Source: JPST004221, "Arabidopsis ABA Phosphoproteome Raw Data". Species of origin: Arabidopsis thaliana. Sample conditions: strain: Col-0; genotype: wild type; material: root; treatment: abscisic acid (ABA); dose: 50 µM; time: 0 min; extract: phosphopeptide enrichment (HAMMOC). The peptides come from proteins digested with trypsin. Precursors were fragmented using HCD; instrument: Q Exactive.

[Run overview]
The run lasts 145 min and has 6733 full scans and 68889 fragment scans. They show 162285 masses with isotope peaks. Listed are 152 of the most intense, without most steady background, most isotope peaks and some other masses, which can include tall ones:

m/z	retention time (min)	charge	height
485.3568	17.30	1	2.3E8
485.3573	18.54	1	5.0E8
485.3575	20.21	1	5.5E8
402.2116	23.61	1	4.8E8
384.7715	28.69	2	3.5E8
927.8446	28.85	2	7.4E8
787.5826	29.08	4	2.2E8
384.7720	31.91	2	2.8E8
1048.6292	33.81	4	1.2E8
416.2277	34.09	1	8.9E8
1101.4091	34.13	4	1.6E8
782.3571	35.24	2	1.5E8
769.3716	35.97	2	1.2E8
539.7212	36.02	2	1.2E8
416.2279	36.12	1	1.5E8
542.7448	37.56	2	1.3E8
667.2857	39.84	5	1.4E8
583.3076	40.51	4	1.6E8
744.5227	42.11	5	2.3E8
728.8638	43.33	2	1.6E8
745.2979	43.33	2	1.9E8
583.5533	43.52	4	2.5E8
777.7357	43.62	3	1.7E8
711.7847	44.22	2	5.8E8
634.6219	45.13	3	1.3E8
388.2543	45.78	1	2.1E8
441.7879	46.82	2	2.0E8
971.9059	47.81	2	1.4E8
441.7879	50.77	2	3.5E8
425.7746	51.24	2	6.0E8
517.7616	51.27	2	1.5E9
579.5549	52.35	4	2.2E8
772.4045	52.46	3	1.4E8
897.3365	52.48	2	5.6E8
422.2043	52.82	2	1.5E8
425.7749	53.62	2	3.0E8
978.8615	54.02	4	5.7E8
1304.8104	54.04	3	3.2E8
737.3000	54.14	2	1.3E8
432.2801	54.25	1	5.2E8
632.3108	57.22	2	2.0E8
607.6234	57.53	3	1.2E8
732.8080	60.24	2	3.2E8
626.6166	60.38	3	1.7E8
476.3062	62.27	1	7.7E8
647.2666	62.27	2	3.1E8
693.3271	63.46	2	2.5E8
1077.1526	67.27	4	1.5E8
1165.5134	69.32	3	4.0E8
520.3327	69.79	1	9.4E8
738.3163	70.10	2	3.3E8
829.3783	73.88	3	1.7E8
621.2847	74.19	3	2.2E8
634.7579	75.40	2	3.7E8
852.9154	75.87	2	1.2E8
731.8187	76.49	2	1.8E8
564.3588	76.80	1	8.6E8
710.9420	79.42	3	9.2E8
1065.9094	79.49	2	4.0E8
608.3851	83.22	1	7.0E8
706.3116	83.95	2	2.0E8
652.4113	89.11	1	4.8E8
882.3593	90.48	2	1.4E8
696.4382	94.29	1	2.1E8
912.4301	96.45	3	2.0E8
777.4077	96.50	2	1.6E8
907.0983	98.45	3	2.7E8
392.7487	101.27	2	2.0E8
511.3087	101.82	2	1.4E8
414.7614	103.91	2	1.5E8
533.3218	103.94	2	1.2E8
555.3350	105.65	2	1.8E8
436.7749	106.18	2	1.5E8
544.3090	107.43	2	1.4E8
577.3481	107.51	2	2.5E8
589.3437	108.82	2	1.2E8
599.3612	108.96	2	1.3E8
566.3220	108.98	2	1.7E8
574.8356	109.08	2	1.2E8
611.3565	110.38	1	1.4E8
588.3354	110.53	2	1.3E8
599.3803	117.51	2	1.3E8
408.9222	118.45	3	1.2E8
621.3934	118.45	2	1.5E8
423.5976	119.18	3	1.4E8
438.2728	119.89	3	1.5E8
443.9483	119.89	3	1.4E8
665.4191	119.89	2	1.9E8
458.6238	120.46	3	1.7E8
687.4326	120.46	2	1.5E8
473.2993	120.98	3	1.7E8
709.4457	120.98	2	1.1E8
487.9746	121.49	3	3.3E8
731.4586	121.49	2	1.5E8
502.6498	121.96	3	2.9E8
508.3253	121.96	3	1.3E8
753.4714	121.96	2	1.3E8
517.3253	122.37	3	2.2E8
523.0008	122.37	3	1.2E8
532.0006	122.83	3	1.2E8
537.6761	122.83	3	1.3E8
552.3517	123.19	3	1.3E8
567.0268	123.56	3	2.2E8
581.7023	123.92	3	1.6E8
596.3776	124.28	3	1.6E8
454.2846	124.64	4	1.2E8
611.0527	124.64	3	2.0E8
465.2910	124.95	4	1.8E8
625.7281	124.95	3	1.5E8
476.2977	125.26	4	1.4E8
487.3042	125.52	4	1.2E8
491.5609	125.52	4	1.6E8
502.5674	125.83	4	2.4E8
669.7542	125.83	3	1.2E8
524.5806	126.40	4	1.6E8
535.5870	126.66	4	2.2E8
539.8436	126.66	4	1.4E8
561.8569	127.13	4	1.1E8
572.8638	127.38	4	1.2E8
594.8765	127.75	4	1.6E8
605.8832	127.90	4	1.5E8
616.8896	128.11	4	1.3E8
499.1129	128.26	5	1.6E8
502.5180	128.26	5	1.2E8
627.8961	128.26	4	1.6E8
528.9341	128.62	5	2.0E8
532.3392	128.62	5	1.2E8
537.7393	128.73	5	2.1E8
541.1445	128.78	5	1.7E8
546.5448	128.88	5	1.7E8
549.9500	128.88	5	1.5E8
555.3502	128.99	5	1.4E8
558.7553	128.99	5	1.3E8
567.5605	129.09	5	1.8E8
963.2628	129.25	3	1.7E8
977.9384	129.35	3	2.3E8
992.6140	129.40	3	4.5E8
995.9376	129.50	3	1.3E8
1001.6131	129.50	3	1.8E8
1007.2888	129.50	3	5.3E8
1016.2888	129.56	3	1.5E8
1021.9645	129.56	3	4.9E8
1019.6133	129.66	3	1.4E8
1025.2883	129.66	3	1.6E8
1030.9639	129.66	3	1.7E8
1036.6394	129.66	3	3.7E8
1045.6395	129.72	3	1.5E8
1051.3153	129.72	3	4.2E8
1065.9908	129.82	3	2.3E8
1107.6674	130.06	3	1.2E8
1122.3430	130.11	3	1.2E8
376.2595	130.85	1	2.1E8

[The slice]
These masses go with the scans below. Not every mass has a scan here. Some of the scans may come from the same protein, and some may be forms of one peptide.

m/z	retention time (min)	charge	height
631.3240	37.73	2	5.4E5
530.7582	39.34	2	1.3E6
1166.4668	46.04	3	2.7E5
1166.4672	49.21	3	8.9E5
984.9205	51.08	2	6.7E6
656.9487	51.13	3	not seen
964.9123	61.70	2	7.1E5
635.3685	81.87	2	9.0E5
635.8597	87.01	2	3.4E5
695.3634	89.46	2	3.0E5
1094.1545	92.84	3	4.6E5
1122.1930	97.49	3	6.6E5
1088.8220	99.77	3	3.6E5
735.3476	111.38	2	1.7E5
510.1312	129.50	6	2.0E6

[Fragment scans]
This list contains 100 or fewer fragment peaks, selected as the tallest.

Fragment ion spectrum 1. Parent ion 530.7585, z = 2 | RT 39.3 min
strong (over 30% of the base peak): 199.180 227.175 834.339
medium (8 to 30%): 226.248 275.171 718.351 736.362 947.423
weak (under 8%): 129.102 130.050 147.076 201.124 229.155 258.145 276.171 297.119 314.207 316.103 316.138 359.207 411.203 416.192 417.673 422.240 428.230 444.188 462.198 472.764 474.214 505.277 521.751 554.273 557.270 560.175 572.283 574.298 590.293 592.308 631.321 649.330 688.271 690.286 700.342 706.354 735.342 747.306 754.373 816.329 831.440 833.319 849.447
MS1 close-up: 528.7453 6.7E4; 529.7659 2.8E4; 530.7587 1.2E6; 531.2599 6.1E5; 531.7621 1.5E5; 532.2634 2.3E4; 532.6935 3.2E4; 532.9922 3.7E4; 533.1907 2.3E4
First choice: IISGST[Phospho]FKQ
Probability correct: 80%
Alternatives: IISGS[Phospho]TFKQ, 15%
The doubt is over which residue is modified.
Protein: Transducin/WD40 repeat-like superfamily protein (At3g53390, F4JAE0)
Ions assigned (top candidate): y1 147.076 | y2 275.171 | y3 422.240 | y5 690.286 | y6 747.306 | y7 834.339 | y7++ 417.673 | y8 947.423 | y8++ 474.214 | b2 227.175 | b3 314.207 | y1-NH3 130.050 | y2-NH3 258.145 | y4-H3PO4 505.277 | y5-H3PO4 592.308 | y6-H3PO4 649.330 | y7-H3PO4 736.362 | y7-H2O 816.329 | y8-H3PO4 849.447 | a2 199.180 | p-H2O++ 521.751 | internal IS 201.124 | internal FK 276.171

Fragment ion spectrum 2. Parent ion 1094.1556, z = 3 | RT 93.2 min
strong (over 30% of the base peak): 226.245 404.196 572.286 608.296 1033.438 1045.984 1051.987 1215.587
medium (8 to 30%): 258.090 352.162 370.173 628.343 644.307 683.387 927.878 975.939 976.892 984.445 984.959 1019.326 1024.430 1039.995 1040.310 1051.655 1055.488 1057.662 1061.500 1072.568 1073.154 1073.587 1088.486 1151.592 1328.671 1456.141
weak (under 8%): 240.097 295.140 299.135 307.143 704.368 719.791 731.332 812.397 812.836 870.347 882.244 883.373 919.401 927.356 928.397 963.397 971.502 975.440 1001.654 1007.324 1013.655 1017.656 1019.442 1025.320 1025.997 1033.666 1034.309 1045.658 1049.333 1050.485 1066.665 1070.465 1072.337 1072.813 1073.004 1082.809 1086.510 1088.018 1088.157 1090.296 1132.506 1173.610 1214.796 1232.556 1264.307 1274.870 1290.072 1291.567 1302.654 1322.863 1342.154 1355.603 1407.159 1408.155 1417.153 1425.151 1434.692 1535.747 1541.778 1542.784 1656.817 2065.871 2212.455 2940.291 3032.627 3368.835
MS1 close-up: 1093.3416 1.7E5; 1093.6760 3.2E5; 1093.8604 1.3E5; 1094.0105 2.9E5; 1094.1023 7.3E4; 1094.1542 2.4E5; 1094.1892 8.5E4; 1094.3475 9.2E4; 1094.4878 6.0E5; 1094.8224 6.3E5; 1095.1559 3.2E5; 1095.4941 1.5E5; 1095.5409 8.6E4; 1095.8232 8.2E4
First choice: APGGSPTYS[Phospho]TGSSAHWDNVIPM[Oxidation]GTLQPAPC[Carbamidomethyl]K
Probability correct: 25%
Alternatives: APGGSPTYSTGS[Phospho]SAHWDNVIPM[Oxidation]GTLQPAPC[Carbamidomethyl]K, 20%; APGGSPTYSTGSS[Phospho]AHWDNVIPM[Oxidation]GTLQPAPC[Carbamidomethyl]K, 20%; APGGSPTY[Phospho]STGSSAHWDNVIPM[Oxidation]GTLQPAPC[Carbamidomethyl]K, 10%; something else, 25%
The doubt is over which residue is modified.
Protein: Transducin/WD40 repeat-like superfamily protein (At3g53390, F4JAE0), if the peptide is right
Ions assigned (top candidate): y2 307.143 | y3 404.196 | y5 572.286 | y9 971.502 | y11 1215.587 | y11++ 608.296 | y12 1328.671 | y14 1541.778 | y15 1656.817 | y18++ 1025.997 | y26++ 1456.141 | b5 370.173 | b8 731.332 | b15++ 719.791 | b16++ 812.836 | b17++ 870.347 | b18++ 927.356 | b19++ 976.892 | b20 2065.871 | b20++ 1033.438 | y11-CH4SO 1151.592 | y26-H3PO4++ 1407.159 | b5-H2O 352.162 | b13-H3PO4 1132.506 | b20-H3PO4++ 984.445 | b20-H2O++ 1024.430 | p-H3PO4+++ 1061.500 | p-H2O+++ 1088.157 | p-NH3+++ 1088.486 | internal PC[Carbamidomethyl] 258.090 | internal PGGS 299.135 | internal PM[Oxidation]GTLQ 644.307 | y14 isotope 1542.784

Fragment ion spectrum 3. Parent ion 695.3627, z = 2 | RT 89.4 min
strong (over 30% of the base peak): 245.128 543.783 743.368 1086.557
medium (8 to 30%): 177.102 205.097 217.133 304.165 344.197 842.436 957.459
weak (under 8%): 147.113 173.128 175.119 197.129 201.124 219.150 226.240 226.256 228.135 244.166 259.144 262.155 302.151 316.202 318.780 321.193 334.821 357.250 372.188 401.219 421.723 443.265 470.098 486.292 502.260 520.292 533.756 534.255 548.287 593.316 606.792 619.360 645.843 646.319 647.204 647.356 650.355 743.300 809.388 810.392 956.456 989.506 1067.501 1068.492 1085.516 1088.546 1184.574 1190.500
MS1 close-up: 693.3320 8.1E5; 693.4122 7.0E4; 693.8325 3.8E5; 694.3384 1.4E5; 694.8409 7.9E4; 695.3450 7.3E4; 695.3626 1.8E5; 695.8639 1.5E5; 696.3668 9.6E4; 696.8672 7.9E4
First choice: GFVPFVPGSPTER
Probability correct: 99%
Alternatives: none
Protein: Sodium/hydrogen exchanger 1 (NHX1, Q68KI4) (or a close relative)
Ions assigned: y1 175.119 | y4 502.260 | y6 646.319 | y7 743.368 | y7++ 372.188 | y8 842.436 | y8++ 421.723 | y9 989.506 | y10++ 543.783 | y11++ 593.316 | b2 205.097 | b3 304.165 | b4 401.219 | b5 548.287 | b6 647.356 | b11 1086.557 | a2 177.102 | a5 520.292 | a6 619.360 | internal VP 197.129 | internal PF-CO 217.133 | internal PF 245.128 | internal FVP 344.197 | internal VPFV 443.265

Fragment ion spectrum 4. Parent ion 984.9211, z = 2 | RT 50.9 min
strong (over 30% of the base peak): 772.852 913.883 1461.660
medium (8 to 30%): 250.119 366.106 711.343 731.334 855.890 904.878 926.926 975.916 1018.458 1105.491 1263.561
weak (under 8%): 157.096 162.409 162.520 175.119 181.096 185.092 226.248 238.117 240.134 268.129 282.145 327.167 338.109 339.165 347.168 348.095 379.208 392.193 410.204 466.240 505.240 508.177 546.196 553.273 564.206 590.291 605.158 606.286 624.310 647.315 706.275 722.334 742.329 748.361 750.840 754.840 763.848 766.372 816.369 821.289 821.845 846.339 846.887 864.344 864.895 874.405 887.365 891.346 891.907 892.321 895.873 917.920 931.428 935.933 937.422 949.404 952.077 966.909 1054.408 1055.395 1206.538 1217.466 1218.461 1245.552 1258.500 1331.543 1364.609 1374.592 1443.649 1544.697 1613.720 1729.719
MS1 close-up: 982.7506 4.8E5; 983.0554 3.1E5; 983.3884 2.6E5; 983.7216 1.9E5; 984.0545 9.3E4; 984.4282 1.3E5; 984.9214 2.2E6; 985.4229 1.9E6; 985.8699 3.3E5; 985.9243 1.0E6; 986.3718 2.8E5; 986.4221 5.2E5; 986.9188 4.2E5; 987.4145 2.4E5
First choice: AAPST[Phospho]PTGTSSGYSASSGFR
Probability correct: 99%
Alternatives: none
Protein: Transducin/WD40 repeat-like superfamily protein (At3g53390, F4JAE0)
Ions assigned: y1 175.119 | y3 379.208 | y4 466.240 | y5 553.273 | y6 624.310 | y7 711.343 | y8 874.405 | y9 931.428 | y10 1018.458 | y11 1105.491 | y12 1206.538 | y13 1263.561 | y14 1364.609 | y15 1461.660 | y15++ 731.334 | y16++ 821.845 | y17 1729.719 | y18++ 913.883 | y19++ 949.404 | b3 240.134 | b4 327.167 | b5 508.177 | b7 706.275 | b9 864.344 | b13 1258.500 | y13-H2O 1245.552 | y15-H2O 1443.649 | y15-H2O++ 722.334 | y16-H3PO4 1544.697 | y16-H3PO4++ 772.852 | y17-H3PO4++ 816.369 | y18-H3PO4++ 864.895 | y18-H2O++ 904.878 | b5-H3PO4 410.204 | b9-H3PO4 766.372 | b9-H2O 846.339 | p-H3PO4++ 935.933 | p-H2O++ 975.916 | internal PS-CO 157.096 | internal PS 185.092 | internal PST[Phospho]-H2O 348.095 | internal PST[Phospho] 366.106 | internal PST[Phospho]PT 564.206

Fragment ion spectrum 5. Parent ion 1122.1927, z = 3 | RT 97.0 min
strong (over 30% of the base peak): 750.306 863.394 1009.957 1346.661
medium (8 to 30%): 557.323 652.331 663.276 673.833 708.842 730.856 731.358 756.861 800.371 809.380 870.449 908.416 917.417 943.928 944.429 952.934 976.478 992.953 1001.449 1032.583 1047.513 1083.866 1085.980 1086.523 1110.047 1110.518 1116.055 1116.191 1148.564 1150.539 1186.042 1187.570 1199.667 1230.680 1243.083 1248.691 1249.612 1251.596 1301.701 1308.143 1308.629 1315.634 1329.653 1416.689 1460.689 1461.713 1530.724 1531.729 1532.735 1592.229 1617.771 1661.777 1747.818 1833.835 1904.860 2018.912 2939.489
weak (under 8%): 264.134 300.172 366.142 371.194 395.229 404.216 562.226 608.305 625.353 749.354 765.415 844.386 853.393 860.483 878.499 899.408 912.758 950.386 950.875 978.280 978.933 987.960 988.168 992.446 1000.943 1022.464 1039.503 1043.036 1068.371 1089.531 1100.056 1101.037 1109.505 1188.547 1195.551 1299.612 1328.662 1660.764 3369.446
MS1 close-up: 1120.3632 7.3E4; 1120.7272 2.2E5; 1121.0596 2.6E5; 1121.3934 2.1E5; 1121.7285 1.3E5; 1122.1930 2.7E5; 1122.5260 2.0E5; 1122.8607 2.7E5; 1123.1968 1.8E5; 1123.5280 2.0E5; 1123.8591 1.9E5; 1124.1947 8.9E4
First choice: IWTRPSESETQTNSSEANPTTALLSTS[Phospho]FTK
Probability correct: 90%
Alternatives: none
Protein: Transducin/WD40 repeat-like superfamily protein (At3g53390, F4JAE0)
Ions assigned: y3 395.229 | y4 562.226 | y5 663.276 | y6 750.306 | y7 863.394 | y8 976.478 | y9 1047.513 | y10 1148.564 | y11 1249.612 | y12 1346.661 | y12++ 673.833 | y13 1460.689 | y13++ 730.856 | y14 1531.729 | y16 1747.818 | y28+++ 1022.464 | b2 300.172 | b4 557.323 | b7 870.449 | b9 1086.523 | b10 1187.570 | b11 1315.634 | b12 1416.689 | b12++ 708.842 | b13 1530.724 | b14 1617.771 | b14++ 809.380 | b16 1833.835 | b16++ 917.417 | b17 1904.860 | b17++ 952.934 | b18 2018.912 | b18++ 1009.957 | b23++ 1251.596 | b24++ 1308.143 | y6-H3PO4 652.331 | y7-H3PO4 765.415 | y8-H3PO4 878.499 | y12-H3PO4 1248.691 | y12-H2O 1328.662 | y22-H2O++ 1195.551 | b13-H2O++ 756.861 | b14-H2O++ 800.371 | b15-NH3++ 844.386 | b16-H2O++ 908.416 | b17-H2O++ 943.928 | b17-NH3++ 944.429 | b18-H2O++ 1000.943 | b18-NH3++ 1001.449 | b21-H2O++ 1150.539 | b22-H2O++ 1186.042 | b23-NH3++ 1243.083 | b24-NH3++ 1299.612 | p-H3PO4+++ 1089.531 | p-H2O+++ 1116.191 | internal PTTA 371.194 | y13++ isotope 731.358 | y14 isotope 1532.735

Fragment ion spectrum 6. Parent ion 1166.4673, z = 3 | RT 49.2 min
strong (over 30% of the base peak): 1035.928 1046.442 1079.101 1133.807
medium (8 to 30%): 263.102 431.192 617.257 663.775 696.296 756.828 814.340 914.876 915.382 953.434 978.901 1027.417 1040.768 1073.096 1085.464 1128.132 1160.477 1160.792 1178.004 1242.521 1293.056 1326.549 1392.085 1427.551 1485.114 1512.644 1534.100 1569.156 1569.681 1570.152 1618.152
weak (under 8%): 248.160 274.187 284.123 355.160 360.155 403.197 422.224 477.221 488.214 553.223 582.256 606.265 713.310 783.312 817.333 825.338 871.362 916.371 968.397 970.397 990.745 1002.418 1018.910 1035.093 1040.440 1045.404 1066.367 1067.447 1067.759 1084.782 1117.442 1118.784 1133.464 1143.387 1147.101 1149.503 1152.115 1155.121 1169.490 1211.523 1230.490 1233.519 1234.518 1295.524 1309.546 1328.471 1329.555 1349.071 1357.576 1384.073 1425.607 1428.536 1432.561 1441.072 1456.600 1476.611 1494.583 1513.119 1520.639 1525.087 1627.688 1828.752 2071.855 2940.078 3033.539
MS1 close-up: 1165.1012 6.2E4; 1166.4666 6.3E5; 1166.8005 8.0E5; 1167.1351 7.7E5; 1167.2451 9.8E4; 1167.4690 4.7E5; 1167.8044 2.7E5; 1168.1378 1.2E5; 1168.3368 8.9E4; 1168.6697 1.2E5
First choice: FDPAGES[Phospho]ETEGQVNQSNDSVDEEKENC[Carbamidomethyl]SSTK
Probability correct: 99%
Alternatives: none
Protein: hypothetical protein (AT9943_LOCUS16453, A0A7G2F6V5)
Ions assigned: y2 248.160 | y4 422.224 | y5 582.256 | y6 696.296 | y7 825.338 | y8 953.434 | y8++ 477.221 | y10 1211.523 | y10++ 606.265 | y11 1326.549 | y11++ 663.775 | y12 1425.607 | y12++ 713.310 | y13 1512.644 | y13++ 756.828 | y14 1627.688 | y14++ 814.340 | y15++ 871.362 | y16 1828.752 | y16++ 914.876 | y17++ 978.901 | y18++ 1035.928 | y19++ 1085.464 | y20++ 1149.503 | y21++ 1178.004 | y22++ 1242.521 | y23++ 1293.056 | y24++ 1357.576 | y25++ 1441.072 | y27++ 1534.100 | y29++ 1618.152 | y29+++ 1079.101 | y30+++ 1117.442 | b2 263.102 | b3 360.155 | b4 431.192 | b5 488.214 | b6 617.257 | b10 1143.387 | b12 1328.471 | b13 1427.551 | y17-NH3++ 970.397 | y18-NH3++ 1027.417 | y21-NH3++ 1169.490 | y22-H2O++ 1233.519 | y24-NH3++ 1349.071 | y25-H3PO4++ 1392.085 | y25-NH3++ 1432.561 | y26-H3PO4++ 1456.600 | y27-H3PO4++ 1485.114 | y27-H2O++ 1525.087 | y28-H3PO4++ 1520.639 | y29-H3PO4++ 1569.156 | b9-H3PO4 916.371 | b10-H3PO4 1045.404 | b12-H3PO4 1230.490 | b13-H3PO4 1329.555 | a4 403.197 | p-H3PO4+++ 1133.807 | p-NH3+++ 1160.792 | internal DPA 284.123 | internal PAGE 355.160 | y16++ isotope 915.382

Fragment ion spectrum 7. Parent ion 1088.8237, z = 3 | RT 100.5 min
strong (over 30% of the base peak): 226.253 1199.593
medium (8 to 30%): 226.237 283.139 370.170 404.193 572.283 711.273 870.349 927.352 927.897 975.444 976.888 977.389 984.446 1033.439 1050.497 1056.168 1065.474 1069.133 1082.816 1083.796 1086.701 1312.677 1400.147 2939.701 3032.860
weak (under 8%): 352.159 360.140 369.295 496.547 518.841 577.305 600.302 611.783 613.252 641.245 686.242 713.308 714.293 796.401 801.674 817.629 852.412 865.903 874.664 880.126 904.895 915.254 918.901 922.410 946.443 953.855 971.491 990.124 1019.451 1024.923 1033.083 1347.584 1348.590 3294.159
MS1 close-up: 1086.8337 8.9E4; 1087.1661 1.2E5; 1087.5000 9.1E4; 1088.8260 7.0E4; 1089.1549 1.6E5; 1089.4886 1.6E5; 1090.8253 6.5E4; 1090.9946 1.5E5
First choice: APGGSPTYS[Phospho]TGSSAHWDNVIPMGTLQPAPC[Carbamidomethyl]K
Probability correct: 25%
Alternatives: APGGSPTYSTGSS[Phospho]AHWDNVIPMGTLQPAPC[Carbamidomethyl]K, 20%; APGGSPTYSTGS[Phospho]SAHWDNVIPMGTLQPAPC[Carbamidomethyl]K, 20%; APGGSPTYST[Phospho]GSSAHWDNVIPMGTLQPAPC[Carbamidomethyl]K, 10%; something else, 25%
The doubt is over which residue is modified.
Protein: Transducin/WD40 repeat-like superfamily protein (At3g53390, F4JAE0), if the peptide is right
Ions assigned (top candidate): y3 404.193 | y5 572.283 | y9 971.491 | y11 1199.593 | y11++ 600.302 | y12 1312.677 | b4 283.139 | b5 370.170 | b17++ 870.349 | b18++ 927.352 | b19++ 976.888 | b20++ 1033.439 | y7-NH3 796.401 | b5-H2O 352.159 | b19-H3PO4++ 927.897 | b20-H3PO4++ 984.446 | b20-NH3++ 1024.923 | p-H3PO4+++ 1056.168 | p-H2O+++ 1082.816 | b19++ isotope 977.389

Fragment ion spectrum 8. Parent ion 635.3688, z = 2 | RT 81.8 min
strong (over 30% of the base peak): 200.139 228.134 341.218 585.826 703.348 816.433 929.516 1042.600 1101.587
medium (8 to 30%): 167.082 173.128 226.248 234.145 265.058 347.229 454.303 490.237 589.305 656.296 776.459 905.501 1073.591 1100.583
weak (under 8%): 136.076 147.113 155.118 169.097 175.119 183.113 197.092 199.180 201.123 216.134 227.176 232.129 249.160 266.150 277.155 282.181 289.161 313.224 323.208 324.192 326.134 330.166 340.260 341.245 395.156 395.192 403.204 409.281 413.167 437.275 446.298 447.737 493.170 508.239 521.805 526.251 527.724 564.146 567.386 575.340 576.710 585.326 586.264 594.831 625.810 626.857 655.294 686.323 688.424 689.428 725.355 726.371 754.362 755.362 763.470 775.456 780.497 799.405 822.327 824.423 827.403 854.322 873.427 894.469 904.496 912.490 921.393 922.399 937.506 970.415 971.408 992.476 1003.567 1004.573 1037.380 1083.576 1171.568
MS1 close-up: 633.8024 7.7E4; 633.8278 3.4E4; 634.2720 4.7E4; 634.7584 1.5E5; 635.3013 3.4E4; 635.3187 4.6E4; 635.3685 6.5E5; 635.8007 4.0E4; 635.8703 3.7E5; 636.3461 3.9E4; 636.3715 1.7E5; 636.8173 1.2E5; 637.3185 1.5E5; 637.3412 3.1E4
First choice: NLLLLNVSNNR
Probability correct: 99%
Alternatives: none
Protein: Uncharacterized protein F13G24.110 (F13G24.110, Q9SD93)
Ions assigned: y1 175.119 | y2 289.161 | y3 403.204 | y4 490.237 | y5 589.305 | y6 703.348 | y7 816.433 | y8 929.516 | y9 1042.600 | y9++ 521.805 | b2 228.134 | b3 341.218 | b4 454.303 | b5 567.386 | b7 780.497 | y6-NH3 686.323 | y7-NH3 799.405 | y8-NH3 912.490 | b3-H2O 323.208 | b3-NH3 324.192 | b4-NH3 437.275 | b7-NH3 763.470 | a2 200.139 | a3 313.224 | p-NH3++ 626.857 | internal LL-CO 199.180 | internal LL 227.176 | internal LLL 340.260

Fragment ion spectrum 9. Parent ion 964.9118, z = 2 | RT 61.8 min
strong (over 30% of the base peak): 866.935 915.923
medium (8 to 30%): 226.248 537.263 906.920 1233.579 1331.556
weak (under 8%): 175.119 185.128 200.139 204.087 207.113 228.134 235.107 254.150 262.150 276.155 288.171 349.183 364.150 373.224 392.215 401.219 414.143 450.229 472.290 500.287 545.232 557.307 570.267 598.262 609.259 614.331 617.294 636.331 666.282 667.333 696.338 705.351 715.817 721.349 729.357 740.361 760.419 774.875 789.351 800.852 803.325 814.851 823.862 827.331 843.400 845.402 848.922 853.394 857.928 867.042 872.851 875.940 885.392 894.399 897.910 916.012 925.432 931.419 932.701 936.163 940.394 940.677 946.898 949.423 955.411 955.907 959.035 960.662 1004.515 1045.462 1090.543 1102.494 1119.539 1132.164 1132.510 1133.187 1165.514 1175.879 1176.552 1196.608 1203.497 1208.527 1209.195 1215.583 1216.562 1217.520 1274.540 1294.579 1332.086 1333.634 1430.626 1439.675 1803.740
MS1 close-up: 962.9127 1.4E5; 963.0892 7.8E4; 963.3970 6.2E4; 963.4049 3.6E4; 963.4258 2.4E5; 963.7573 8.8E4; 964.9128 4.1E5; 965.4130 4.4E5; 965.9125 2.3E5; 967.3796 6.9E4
First choice: ALS[Phospho]FVGGN[Deamidated]GGGKS[Phospho]VSTSSR
Probability correct: 90%
Alternatives: none
Protein: Transducin/WD40 repeat-like superfamily protein (At3g53390, F4JAE0)
Ions assigned: y1 175.119 | y2 262.150 | y3 349.183 | y4 450.229 | y5 537.263 | y6 636.331 | y7 803.325 | y8 931.419 | y10 1045.462 | y11 1102.494 | y12 1217.520 | y12++ 609.259 | y13 1274.540 | y14 1331.556 | y14++ 666.282 | y15 1430.626 | y15++ 715.817 | y16++ 789.351 | y17++ 872.851 | b2 185.128 | b5 598.262 | b8 827.331 | y7-H3PO4 705.351 | y11-H3PO4 1004.515 | y12-H3PO4 1119.539 | y13-H3PO4 1176.552 | y14-H3PO4 1233.579 | y14-H3PO4++ 617.294 | y16-H3PO4++ 740.361 | y17-H3PO4++ 823.862 | b3-H3PO4 254.150 | b4-H3PO4 401.219 | b5-H3PO4 500.287 | b6-H3PO4 557.307 | b7-H3PO4 614.331 | b8-H3PO4 729.357 | b10-H3PO4 843.400 | b14-H3PO4 1294.579 | a5 570.267 | p-H3PO4++ 915.923 | p-H2O++ 955.907 | internal S[Phospho]FV 414.143

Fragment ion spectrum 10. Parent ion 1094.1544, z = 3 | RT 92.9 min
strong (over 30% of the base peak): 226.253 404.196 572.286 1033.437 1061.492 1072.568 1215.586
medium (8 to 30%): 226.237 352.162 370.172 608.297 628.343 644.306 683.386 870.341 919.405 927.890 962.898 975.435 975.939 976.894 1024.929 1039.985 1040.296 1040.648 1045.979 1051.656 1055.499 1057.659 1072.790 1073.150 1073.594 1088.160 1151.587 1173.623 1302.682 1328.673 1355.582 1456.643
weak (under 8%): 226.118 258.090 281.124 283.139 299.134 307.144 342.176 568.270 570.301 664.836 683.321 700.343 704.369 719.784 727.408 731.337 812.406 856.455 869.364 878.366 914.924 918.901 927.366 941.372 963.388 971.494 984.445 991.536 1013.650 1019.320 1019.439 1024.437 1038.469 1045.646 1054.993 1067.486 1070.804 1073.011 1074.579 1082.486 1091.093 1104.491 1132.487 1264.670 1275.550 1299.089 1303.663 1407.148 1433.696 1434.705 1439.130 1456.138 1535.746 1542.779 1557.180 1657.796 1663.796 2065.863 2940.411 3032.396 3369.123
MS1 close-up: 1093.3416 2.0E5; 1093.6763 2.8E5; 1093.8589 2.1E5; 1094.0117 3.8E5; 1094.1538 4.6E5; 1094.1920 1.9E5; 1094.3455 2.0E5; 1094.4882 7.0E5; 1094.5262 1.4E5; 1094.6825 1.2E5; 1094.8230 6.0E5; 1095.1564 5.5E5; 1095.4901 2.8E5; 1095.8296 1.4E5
First choice: APGGSPTYSTGSS[Phospho]AHWDNVIPM[Oxidation]GTLQPAPC[Carbamidomethyl]K
Probability correct: 30%
Alternatives: APGGSPTYSTGS[Phospho]SAHWDNVIPM[Oxidation]GTLQPAPC[Carbamidomethyl]K, 30%; APGGSPTYS[Phospho]TGSSAHWDNVIPM[Oxidation]GTLQPAPC[Carbamidomethyl]K, 25%; APGGSPTYST[Phospho]GSSAHWDNVIPM[Oxidation]GTLQPAPC[Carbamidomethyl]K, 10%
The doubt is over which residue is modified.
Protein: Transducin/WD40 repeat-like superfamily protein (At3g53390, F4JAE0)
Ions assigned (top candidate): y2 307.144 | y3 404.196 | y5 572.286 | y6 700.343 | y9 971.494 | y11 1215.586 | y11++ 608.297 | y12 1328.673 | y12++ 664.836 | y23++ 1275.550 | y26++ 1456.138 | b3 226.118 | b4 283.139 | b5 370.172 | b7 568.270 | b8 731.337 | b10 919.405 | b15++ 719.784 | b17++ 870.341 | b18++ 927.366 | b19++ 976.894 | b20 2065.863 | b20++ 1033.437 | b28++ 1439.130 | y6-NH3 683.321 | y11-CH4SO 1151.587 | y12-CH4SO 1264.670 | y26-H3PO4++ 1407.148 | b5-H2O 352.162 | b13-H3PO4 1132.487 | b18-H3PO4++ 878.366 | b20-H3PO4++ 984.445 | b20-H2O++ 1024.437 | b20-NH3++ 1024.929 | a5 342.176 | p-H3PO4+++ 1061.492 | p-H2O+++ 1088.160 | internal PC[Carbamidomethyl] 258.090 | internal PGGS 299.134 | internal PM[Oxidation]GTLQ 644.306 | y26++ isotope 1456.643

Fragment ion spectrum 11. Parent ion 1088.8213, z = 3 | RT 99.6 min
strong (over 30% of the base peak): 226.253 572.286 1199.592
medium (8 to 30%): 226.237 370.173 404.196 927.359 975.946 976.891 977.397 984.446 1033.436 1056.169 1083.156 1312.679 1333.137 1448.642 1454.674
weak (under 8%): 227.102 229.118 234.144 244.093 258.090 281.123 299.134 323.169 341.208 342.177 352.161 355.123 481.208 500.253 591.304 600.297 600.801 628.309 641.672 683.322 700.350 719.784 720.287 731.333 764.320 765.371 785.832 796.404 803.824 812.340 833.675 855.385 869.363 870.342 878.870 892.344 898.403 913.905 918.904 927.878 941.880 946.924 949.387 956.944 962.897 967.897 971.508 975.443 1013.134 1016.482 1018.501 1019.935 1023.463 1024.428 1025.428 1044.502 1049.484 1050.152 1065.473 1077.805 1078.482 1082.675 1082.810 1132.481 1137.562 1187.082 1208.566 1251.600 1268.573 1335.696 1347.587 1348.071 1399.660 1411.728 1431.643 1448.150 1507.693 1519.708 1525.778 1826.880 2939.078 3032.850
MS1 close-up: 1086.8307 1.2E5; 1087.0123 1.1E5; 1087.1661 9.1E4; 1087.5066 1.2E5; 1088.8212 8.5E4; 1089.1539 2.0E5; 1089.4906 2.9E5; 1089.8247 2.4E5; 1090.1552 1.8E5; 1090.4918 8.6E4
First choice: APGGSPTYSTGSS[Phospho]AHWDNVIPMGTLQPAPC[Carbamidomethyl]K
Probability correct: 25%
Alternatives: APGGSPTYS[Phospho]TGSSAHWDNVIPMGTLQPAPC[Carbamidomethyl]K, 25%; APGGSPTYSTGS[Phospho]SAHWDNVIPMGTLQPAPC[Carbamidomethyl]K, 20%; APGGSPTYST[Phospho]GSSAHWDNVIPMGTLQPAPC[Carbamidomethyl]K, 10%; something else, 20%
The doubt is over which residue is modified.
Protein: Transducin/WD40 repeat-like superfamily protein (At3g53390, F4JAE0)
Ions assigned (top candidate): y3 404.196 | y5 572.286 | y6 700.350 | y9 971.508 | y11 1199.592 | y11++ 600.297 | y12 1312.679 | y13 1411.728 | y14 1525.778 | y16 1826.880 | y26++ 1448.150 | b5 370.173 | b8 731.333 | b15++ 719.784 | b17++ 870.342 | b18++ 927.359 | b19++ 976.891 | b20++ 1033.436 | y6-NH3 683.322 | y7-NH3 796.404 | y11-H2O++ 591.304 | b5-H2O 352.161 | b13-H3PO4 1132.481 | b16-H2O++ 803.824 | b19-H2O++ 967.897 | b20-H3PO4++ 984.446 | b20-H2O++ 1024.428 | a5 342.177 | p-H3PO4+++ 1056.169 | p-H2O+++ 1082.810 | p-NH3+++ 1083.156 | internal PC[Carbamidomethyl] 258.090 | internal PGGS 299.134 | internal PMGTL 500.253 | internal PMGTLQ 628.309 | y11++ isotope 600.801 | b15++ isotope 720.287 | b19++ isotope 977.397 | y26++ isotope 1448.642

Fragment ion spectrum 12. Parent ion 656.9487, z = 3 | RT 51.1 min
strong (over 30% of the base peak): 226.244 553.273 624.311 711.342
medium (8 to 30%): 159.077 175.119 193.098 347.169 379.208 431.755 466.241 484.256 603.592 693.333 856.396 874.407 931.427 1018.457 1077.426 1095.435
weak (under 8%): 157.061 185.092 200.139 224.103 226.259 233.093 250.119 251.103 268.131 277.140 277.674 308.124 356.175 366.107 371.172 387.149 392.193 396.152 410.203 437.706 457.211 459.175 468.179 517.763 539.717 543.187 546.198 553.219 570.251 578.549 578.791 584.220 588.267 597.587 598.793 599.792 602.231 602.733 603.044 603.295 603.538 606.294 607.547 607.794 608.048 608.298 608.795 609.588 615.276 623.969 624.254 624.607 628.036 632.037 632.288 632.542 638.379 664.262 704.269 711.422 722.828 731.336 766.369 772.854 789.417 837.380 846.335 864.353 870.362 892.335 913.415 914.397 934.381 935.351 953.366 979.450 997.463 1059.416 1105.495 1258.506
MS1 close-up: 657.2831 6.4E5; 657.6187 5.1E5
The same neutral mass as scan 4, at another charge and at about the same time. Recurring here: that scan's y5, y6, y7, y8, y9, y10, y11 and y15++.
First choice: AAPST[Phospho]PTGTSSGYSASSGFR
Probability correct: 85%
Alternatives: AAPS[Phospho]TPTGTSSGYSASSGFR, 10%
The doubt is over which residue is modified.
Protein: Transducin/WD40 repeat-like superfamily protein (At3g53390, F4JAE0)
Ions assigned (top candidate): y1 175.119 | y3 379.208 | y4 466.241 | y5 553.273 | y5++ 277.140 | y6 624.311 | y7 711.342 | y7++ 356.175 | y8 874.407 | y8++ 437.706 | y9 931.427 | y10 1018.457 | y11 1105.495 | y13++ 632.288 | y15++ 731.336 | y18+++ 609.588 | b9 864.353 | b12 1095.435 | b13 1258.506 | y6-H2O 606.294 | y7-H2O 693.333 | y7-H2O++ 347.169 | y8-H2O 856.396 | y9-H2O 913.415 | y9-NH3 914.397 | y9-H2O++ 457.211 | y15-NH3++ 722.828 | y16-H3PO4++ 772.854 | b5-H3PO4 410.203 | b7-H3PO4 608.298 | b9-H3PO4 766.369 | b9-H2O 846.335 | b12-H3PO4 997.463 | b12-H2O 1077.426 | internal TG 159.077 | internal PS 185.092 | internal YS-H2O 233.093 | internal YS 251.103 | internal SGY 308.124 | internal PST[Phospho] 366.107

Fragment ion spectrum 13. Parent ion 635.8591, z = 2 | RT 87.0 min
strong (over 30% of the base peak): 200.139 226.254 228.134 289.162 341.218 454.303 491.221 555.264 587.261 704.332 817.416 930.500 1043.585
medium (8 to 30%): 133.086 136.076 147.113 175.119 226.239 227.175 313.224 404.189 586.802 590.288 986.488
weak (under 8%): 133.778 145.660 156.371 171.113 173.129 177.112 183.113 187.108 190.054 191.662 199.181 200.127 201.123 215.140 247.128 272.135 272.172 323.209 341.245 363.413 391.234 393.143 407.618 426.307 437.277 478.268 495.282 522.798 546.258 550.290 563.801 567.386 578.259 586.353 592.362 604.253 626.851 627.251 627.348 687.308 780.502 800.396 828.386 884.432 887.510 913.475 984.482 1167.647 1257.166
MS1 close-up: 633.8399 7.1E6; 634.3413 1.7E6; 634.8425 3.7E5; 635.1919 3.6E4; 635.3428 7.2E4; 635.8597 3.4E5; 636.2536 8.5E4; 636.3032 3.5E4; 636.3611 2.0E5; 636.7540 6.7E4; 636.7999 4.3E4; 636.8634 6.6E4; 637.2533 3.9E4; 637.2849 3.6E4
Relative to scan 8, the neutral mass is about 0.98 Da heavier. Recurring here: scan 8's b2, b3, b4, b5, b7, y1 and y2. Moved by the same mass: scan 8's y3 to 404.189, y4 to 491.221, y5 to 590.288, y6 to 704.332, y7 to 817.416.
First choice: NLLLLNVSN[Deamidated]NR
Probability correct: 99%
Alternatives: none
Protein: Uncharacterized protein F13G24.110 (F13G24.110, Q9SD93)
Ions assigned: y1 175.119 | y2 289.162 | y3 404.189 | y4 491.221 | y5 590.288 | y6 704.332 | y7 817.416 | y8 930.500 | y9 1043.585 | b2 228.134 | b3 341.218 | b4 454.303 | b5 567.386 | b7 780.502 | y2-NH3 272.135 | y6-NH3 687.308 | y7-NH3 800.396 | y8-NH3 913.475 | b3-H2O 323.209 | b4-NH3 437.277 | a2 200.139 | a3 313.224 | a4 426.307 | p-H2O++ 626.851 | p-NH3++ 627.348 | internal VS 187.108 | internal LL-CO 199.181 | internal LL 227.175

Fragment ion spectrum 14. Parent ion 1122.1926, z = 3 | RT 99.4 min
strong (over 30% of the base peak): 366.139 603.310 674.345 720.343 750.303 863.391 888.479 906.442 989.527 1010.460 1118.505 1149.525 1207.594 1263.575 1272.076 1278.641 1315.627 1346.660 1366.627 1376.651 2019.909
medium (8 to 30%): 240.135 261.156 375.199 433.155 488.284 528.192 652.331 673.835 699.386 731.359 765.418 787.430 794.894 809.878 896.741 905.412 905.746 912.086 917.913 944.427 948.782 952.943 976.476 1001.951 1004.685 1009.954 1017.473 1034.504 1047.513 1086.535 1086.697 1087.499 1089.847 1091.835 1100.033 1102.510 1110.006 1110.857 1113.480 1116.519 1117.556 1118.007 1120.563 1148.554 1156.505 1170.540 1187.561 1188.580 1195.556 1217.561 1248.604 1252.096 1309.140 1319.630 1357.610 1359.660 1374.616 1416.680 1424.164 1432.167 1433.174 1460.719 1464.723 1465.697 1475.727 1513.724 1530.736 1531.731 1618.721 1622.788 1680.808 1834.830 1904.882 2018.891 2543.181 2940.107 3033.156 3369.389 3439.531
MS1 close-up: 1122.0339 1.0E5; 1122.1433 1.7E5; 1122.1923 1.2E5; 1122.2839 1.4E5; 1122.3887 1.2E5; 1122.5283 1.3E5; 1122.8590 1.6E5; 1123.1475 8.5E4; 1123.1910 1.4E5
First choice: IWTRPSESETQTNSSEANPTTALLSTS[Phospho]FTK
Probability correct: 50%
Alternatives: IWTRPSESETQTNSSEANPTTALLSTSFT[Phospho]K, 20%; IWTRPSESETQTNSSEANPTTALLST[Phospho]SFTK, 10%; IWTRPSESETQTNSSEANPTTALLS[Phospho]TSFTK, 10%
The doubt is over which residue is modified.
Protein: Transducin/WD40 repeat-like superfamily protein (At3g53390, F4JAE0)
Ions assigned (top candidate): y6 750.303 | y7 863.391 | y8 976.476 | y9 1047.513 | y10 1148.554 | y12 1346.660 | y12++ 673.835 | y13 1460.719 | y14 1531.731 | y17 1834.830 | y17++ 917.913 | b9 1086.535 | b10 1187.561 | b11 1315.627 | b12 1416.680 | b13 1530.736 | b17 1904.882 | b17++ 952.943 | b18 2018.891 | b18++ 1009.954 | y6-H3PO4 652.331 | y7-H3PO4 765.418 | y14-H2O 1513.724 | y22-H2O++ 1195.556 | y24-H3PO4++ 1263.575 | b10-NH3 1170.540 | b17-NH3++ 944.427 | p-NH3+++ 1116.519 | internal SESE 433.155 | b18++ isotope 1010.460 | b18 isotope 2019.909

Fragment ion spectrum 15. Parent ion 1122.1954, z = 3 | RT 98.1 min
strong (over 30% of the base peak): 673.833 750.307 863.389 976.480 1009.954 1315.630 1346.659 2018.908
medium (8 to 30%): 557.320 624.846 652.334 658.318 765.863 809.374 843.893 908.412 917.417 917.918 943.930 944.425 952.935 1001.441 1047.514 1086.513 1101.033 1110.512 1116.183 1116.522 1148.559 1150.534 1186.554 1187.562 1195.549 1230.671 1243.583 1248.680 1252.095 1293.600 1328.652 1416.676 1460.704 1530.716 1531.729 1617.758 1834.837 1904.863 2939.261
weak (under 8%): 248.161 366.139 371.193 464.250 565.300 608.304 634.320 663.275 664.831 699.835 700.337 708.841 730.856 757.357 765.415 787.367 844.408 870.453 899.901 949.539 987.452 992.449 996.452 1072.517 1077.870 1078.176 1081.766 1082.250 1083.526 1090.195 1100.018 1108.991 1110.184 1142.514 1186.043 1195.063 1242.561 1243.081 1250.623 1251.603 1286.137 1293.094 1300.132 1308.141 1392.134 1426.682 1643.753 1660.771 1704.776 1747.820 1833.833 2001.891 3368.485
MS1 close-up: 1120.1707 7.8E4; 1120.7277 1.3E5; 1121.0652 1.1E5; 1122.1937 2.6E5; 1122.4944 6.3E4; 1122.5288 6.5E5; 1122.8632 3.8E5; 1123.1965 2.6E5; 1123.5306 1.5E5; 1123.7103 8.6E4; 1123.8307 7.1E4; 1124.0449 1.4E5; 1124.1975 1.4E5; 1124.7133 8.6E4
The same precursor as scan 5. The peaks in common include that scan's y9, y10, y12, y12++, y13, y13++, y14 and y16.
First choice: IWTRPSESETQTNSSEANPTTALLSTS[Phospho]FTK
Probability correct: 90%
Alternatives: none
Protein: Transducin/WD40 repeat-like superfamily protein (At3g53390, F4JAE0)
Ions assigned: y2 248.161 | y5 663.275 | y6 750.307 | y7 863.389 | y8 976.480 | y9 1047.514 | y10 1148.559 | y12 1346.659 | y12++ 673.833 | y13 1460.704 | y13++ 730.856 | y14 1531.729 | y15 1660.771 | y16 1747.820 | y17 1834.837 | y17++ 917.918 | b4 557.320 | b7 870.453 | b9 1086.513 | b10 1187.562 | b11 1315.630 | b11++ 658.318 | b12 1416.676 | b12++ 708.841 | b13 1530.716 | b13++ 765.863 | b14 1617.758 | b14++ 809.374 | b15 1704.776 | b16 1833.833 | b16++ 917.417 | b17 1904.863 | b17++ 952.935 | b18 2018.908 | b18++ 1009.954 | b20++ 1108.991 | b22++ 1195.063 | b23++ 1251.603 | b24++ 1308.141 | y4-H3PO4 464.250 | y5-H3PO4 565.300 | y6-H3PO4 652.334 | y7-H3PO4 765.415 | y9-H3PO4 949.539 | y12-H3PO4 1248.680 | y12-H2O 1328.652 | y12-H3PO4++ 624.846 | y12-H2O++ 664.831 | y15-NH3 1643.753 | y22-H2O++ 1195.549 | b12-H2O++ 699.835 | b12-NH3++ 700.337 | b13-NH3++ 757.357 | b15-H2O++ 843.893 | b16-H2O++ 908.412 | b17-H2O++ 943.930 | b17-NH3++ 944.425 | b18-NH3 2001.891 | b18-NH3++ 1001.441 | b21-H2O++ 1150.534 | b22-H2O++ 1186.043 | b23-NH3++ 1243.081 | p-H2O+++ 1116.183 | p-NH3+++ 1116.522 | internal PTTA 371.193 | b22-H2O++ isotope 1186.554 | b23-NH3++ isotope 1243.583 | b23++ isotope 1252.095

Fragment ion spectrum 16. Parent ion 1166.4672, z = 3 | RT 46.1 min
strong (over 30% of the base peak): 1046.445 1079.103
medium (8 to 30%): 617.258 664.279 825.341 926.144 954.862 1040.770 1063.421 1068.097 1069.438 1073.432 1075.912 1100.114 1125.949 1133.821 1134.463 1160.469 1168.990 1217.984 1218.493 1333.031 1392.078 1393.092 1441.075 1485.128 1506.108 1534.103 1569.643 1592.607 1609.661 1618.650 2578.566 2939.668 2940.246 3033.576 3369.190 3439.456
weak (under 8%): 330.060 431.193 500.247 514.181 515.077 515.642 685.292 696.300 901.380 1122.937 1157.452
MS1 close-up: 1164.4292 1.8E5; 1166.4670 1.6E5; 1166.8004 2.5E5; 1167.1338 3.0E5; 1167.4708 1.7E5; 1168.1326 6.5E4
The same precursor as scan 6, but 3 min earlier. A modification may sit on another residue here, which would move the fragments between the two sites. Shared peaks include scan 6's b4, b6, y6, y7, y25++, y27++ and y29+++.
First choice: FDPAGESETEGQVNQSNDS[Phospho]VDEEKENC[Carbamidomethyl]SSTK
Probability correct: 85%
Alternatives: something else, 15%
Protein: hypothetical protein (AT9943_LOCUS16453, A0A7G2F6V5)
Ions assigned: y6 696.300 | y7 825.341 | y13 1592.607 | y16++ 954.862 | y18++ 1075.912 | y21++ 1217.984 | y23++ 1333.031 | y25++ 1441.075 | y27++ 1534.103 | y29+++ 1079.103 | b4 431.193 | b6 617.258 | b10 1063.421 | y14-H3PO4 1609.661 | y21-H3PO4++ 1168.990 | y25-H3PO4++ 1392.078 | p-H2O+++ 1160.469 | y21++ isotope 1218.493

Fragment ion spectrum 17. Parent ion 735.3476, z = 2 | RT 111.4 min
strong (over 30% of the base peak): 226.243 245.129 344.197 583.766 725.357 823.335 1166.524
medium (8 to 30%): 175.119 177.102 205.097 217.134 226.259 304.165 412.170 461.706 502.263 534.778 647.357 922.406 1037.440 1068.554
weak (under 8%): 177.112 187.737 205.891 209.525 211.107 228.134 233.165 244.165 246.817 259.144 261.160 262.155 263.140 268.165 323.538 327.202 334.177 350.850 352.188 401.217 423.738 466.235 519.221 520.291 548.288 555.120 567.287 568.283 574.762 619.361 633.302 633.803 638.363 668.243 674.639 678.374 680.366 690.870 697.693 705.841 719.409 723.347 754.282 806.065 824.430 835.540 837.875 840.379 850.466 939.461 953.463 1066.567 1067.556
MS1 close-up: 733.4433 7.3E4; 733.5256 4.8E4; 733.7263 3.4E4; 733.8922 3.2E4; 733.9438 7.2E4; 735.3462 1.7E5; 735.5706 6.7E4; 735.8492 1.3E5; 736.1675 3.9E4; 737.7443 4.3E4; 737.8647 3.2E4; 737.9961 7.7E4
Relative to scan 3, the neutral mass is about 79.97 Da heavier. Shared peaks include that scan's b2, b3, b4, b5, b6, y1 and y4. Shifted by that mass, divided by the ion's charge: that scan's b11 to 1166.524, y7 to 823.335, y7++ to 412.170, y8 to 922.406, y8++ to 461.706.
First choice: GFVPFVPGS[Phospho]PTER
Probability correct: 99%
Alternatives: none
Protein: Sodium/hydrogen exchanger 1 (NHX1, Q68KI4) (or a close relative)
Ions assigned: y1 175.119 | y4 502.263 | y7 823.335 | y7++ 412.170 | y8 922.406 | y8++ 461.706 | y10++ 583.766 | y11++ 633.302 | b2 205.097 | b3 304.165 | b4 401.217 | b5 548.288 | b6 647.357 | b11 1166.524 | y7-H3PO4 725.357 | y8-H3PO4 824.430 | y10-H3PO4++ 534.778 | y10-H2O++ 574.762 | b11-H3PO4 1068.554 | a2 177.102 | a5 520.291 | a6 619.361 | internal PF-CO 217.134 | internal PF 245.129 | internal FVP 344.197 | y11++ isotope 633.803

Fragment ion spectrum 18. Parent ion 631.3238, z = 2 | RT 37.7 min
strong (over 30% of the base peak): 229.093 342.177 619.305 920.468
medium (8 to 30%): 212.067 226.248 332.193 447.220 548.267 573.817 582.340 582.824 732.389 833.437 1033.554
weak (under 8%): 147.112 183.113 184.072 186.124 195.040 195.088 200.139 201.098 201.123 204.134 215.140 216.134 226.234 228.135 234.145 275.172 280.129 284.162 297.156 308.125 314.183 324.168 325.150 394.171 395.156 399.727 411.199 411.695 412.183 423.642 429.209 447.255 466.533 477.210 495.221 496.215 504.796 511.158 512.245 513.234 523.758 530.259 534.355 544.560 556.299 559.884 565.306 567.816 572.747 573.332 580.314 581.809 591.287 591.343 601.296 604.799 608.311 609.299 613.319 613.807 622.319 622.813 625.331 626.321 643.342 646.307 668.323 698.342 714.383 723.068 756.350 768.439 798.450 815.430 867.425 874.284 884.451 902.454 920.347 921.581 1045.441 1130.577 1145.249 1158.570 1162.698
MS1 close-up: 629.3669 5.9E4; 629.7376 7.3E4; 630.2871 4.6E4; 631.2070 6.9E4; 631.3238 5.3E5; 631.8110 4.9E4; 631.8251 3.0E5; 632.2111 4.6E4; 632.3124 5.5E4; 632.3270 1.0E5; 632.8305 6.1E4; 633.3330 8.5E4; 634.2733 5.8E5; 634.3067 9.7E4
First choice: NNISTLATN[Deamidated]GAGK
Probability correct: 99%
Alternatives: none
Protein: Fasciclin-like arabinogalactan protein 8 (FLA8, O22126)
Ions assigned: y1 147.112 | y2 204.134 | y3 275.172 | y4 332.193 | y5 447.220 | y6 548.267 | y7 619.305 | y8 732.389 | y9 833.437 | y10 920.468 | y11 1033.554 | b2 229.093 | b3 342.177 | b4 429.209 | b5 530.259 | b6 643.342 | b7 714.383 | b8 815.430 | y2-H2O 186.124 | y7-H2O 601.296 | y10-H2O 902.454 | y12-NH3 1130.577 | b2-NH3 212.067 | b3-H2O 324.168 | b3-NH3 325.150 | b4-H2O 411.199 | b4-NH3 412.183 | b5-H2O 512.245 | b5-NH3 513.234 | b6-H2O 625.331 | b6-NH3 626.321 | a2 201.098 | a3 314.183 | p-H2O++ 622.319 | p-NH3++ 622.813 | internal IS-H2O 183.113 | internal NI-CO 200.139 | internal IS 201.123 | internal TL 215.140 | internal NI 228.135

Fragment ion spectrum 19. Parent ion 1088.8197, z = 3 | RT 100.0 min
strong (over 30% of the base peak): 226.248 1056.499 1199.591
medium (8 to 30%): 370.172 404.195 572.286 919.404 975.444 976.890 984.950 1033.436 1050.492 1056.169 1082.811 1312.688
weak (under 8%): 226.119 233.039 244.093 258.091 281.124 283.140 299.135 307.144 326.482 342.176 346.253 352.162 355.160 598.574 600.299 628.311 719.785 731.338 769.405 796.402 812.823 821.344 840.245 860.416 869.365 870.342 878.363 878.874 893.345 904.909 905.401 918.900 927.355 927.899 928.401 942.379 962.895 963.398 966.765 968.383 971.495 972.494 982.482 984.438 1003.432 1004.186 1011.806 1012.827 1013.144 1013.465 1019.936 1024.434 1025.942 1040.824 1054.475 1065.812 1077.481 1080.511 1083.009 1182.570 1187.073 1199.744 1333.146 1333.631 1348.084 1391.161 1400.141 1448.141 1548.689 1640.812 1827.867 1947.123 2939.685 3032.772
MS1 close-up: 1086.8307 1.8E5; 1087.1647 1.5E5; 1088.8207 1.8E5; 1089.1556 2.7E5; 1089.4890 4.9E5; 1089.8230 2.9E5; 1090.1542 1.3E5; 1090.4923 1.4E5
First choice: APGGSPTYSTGS[Phospho]SAHWDNVIPMGTLQPAPC[Carbamidomethyl]K
Probability correct: 35%
Alternatives: APGGSPTYSTGSS[Phospho]AHWDNVIPMGTLQPAPC[Carbamidomethyl]K, 30%; APGGSPTYS[Phospho]TGSSAHWDNVIPMGTLQPAPC[Carbamidomethyl]K, 20%; APGGSPTYST[Phospho]GSSAHWDNVIPMGTLQPAPC[Carbamidomethyl]K, 10%
The doubt is over which residue is modified.
Protein: Transducin/WD40 repeat-like superfamily protein (At3g53390, F4JAE0)
Ions assigned (top candidate): y2 307.144 | y3 404.195 | y5 572.286 | y9 971.495 | y11 1199.591 | y11++ 600.299 | y12 1312.688 | y15 1640.812 | y17++ 982.482 | y26++ 1448.141 | y29++ 1548.689 | b3 226.119 | b4 283.140 | b5 370.172 | b8 731.338 | b10 919.404 | b15++ 719.785 | b16++ 812.823 | b17++ 870.342 | b18++ 927.355 | b19++ 976.890 | b20++ 1033.436 | y7-NH3 796.402 | y11-NH3 1182.570 | b5-H2O 352.162 | b17-H3PO4++ 821.344 | b18-H3PO4++ 878.363 | b19-H3PO4++ 927.899 | b19-NH3++ 968.383 | b20-H3PO4++ 984.438 | b20-H2O++ 1024.434 | a5 342.176 | p-H3PO4+++ 1056.169 | p-H2O+++ 1082.811 | internal PC[Carbamidomethyl] 258.091 | internal PGGS 299.135 | internal PMGTLQ 628.311 | b19-H3PO4++ isotope 928.401 | p-H3PO4+++ isotope 1056.499

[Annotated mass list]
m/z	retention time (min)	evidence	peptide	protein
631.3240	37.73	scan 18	NNISTLATN[Deamidated]GAGK	FLA8
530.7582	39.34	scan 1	IISGST[Phospho]FKQ (site uncertain)	Transducin/WD40 repeat-like superfamily protein (F4JAE0)
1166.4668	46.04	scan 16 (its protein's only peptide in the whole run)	FDPAGESETEGQVNQSNDS[Phospho]VDEEKENC[Carbamidomethyl]SSTK	hypothetical protein (A0A7G2F6V5) (rests on one peptide)
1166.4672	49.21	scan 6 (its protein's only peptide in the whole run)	FDPAGES[Phospho]ETEGQVNQSNDSVDEEKENC[Carbamidomethyl]SSTK	hypothetical protein (A0A7G2F6V5) (rests on one peptide)
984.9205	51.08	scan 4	AAPST[Phospho]PTGTSSGYSASSGFR	Transducin/WD40 repeat-like superfamily protein (F4JAE0)
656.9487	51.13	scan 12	AAPST[Phospho]PTGTSSGYSASSGFR (site uncertain)	Transducin/WD40 repeat-like superfamily protein (F4JAE0)
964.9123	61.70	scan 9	ALS[Phospho]FVGGN[Deamidated]GGGKS[Phospho]VSTSSR	Transducin/WD40 repeat-like superfamily protein (F4JAE0)
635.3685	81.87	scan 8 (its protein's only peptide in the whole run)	NLLLLNVSNNR	F13G24.110 (rests on one peptide)
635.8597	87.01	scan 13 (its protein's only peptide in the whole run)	NLLLLNVSN[Deamidated]NR	F13G24.110 (rests on one peptide)
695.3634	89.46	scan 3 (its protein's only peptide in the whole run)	GFVPFVPGSPTER	NHX1 (or a close relative) (rests on one peptide)
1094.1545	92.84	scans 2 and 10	APGGSPTYSTGSS[Phospho]AHWDNVIPM[Oxidation]GTLQPAPC[Carbamidomethyl]K (site uncertain)	Transducin/WD40 repeat-like superfamily protein (F4JAE0)
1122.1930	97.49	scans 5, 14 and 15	IWTRPSESETQTNSSEANPTTALLSTS[Phospho]FTK	Transducin/WD40 repeat-like superfamily protein (F4JAE0)
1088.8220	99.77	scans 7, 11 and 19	APGGSPTYSTGS[Phospho]SAHWDNVIPMGTLQPAPC[Carbamidomethyl]K (site uncertain)	Transducin/WD40 repeat-like superfamily protein (F4JAE0)
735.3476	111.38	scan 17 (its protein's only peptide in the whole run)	GFVPFVPGS[Phospho]PTER	NHX1 (or a close relative) (rests on one peptide)
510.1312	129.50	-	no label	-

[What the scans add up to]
- Scans 1, 4, 5, 9, 10, 11, 12, 14, 15 and 19: 5 peptides of Transducin/WD40 repeat-like superfamily protein (At3g53390, F4JAE0). These scans cover residues 71-90, 105-123, 441-471, 511-540 and 550-558 of its 558 residues. Scans 2 and 7 may belong here too.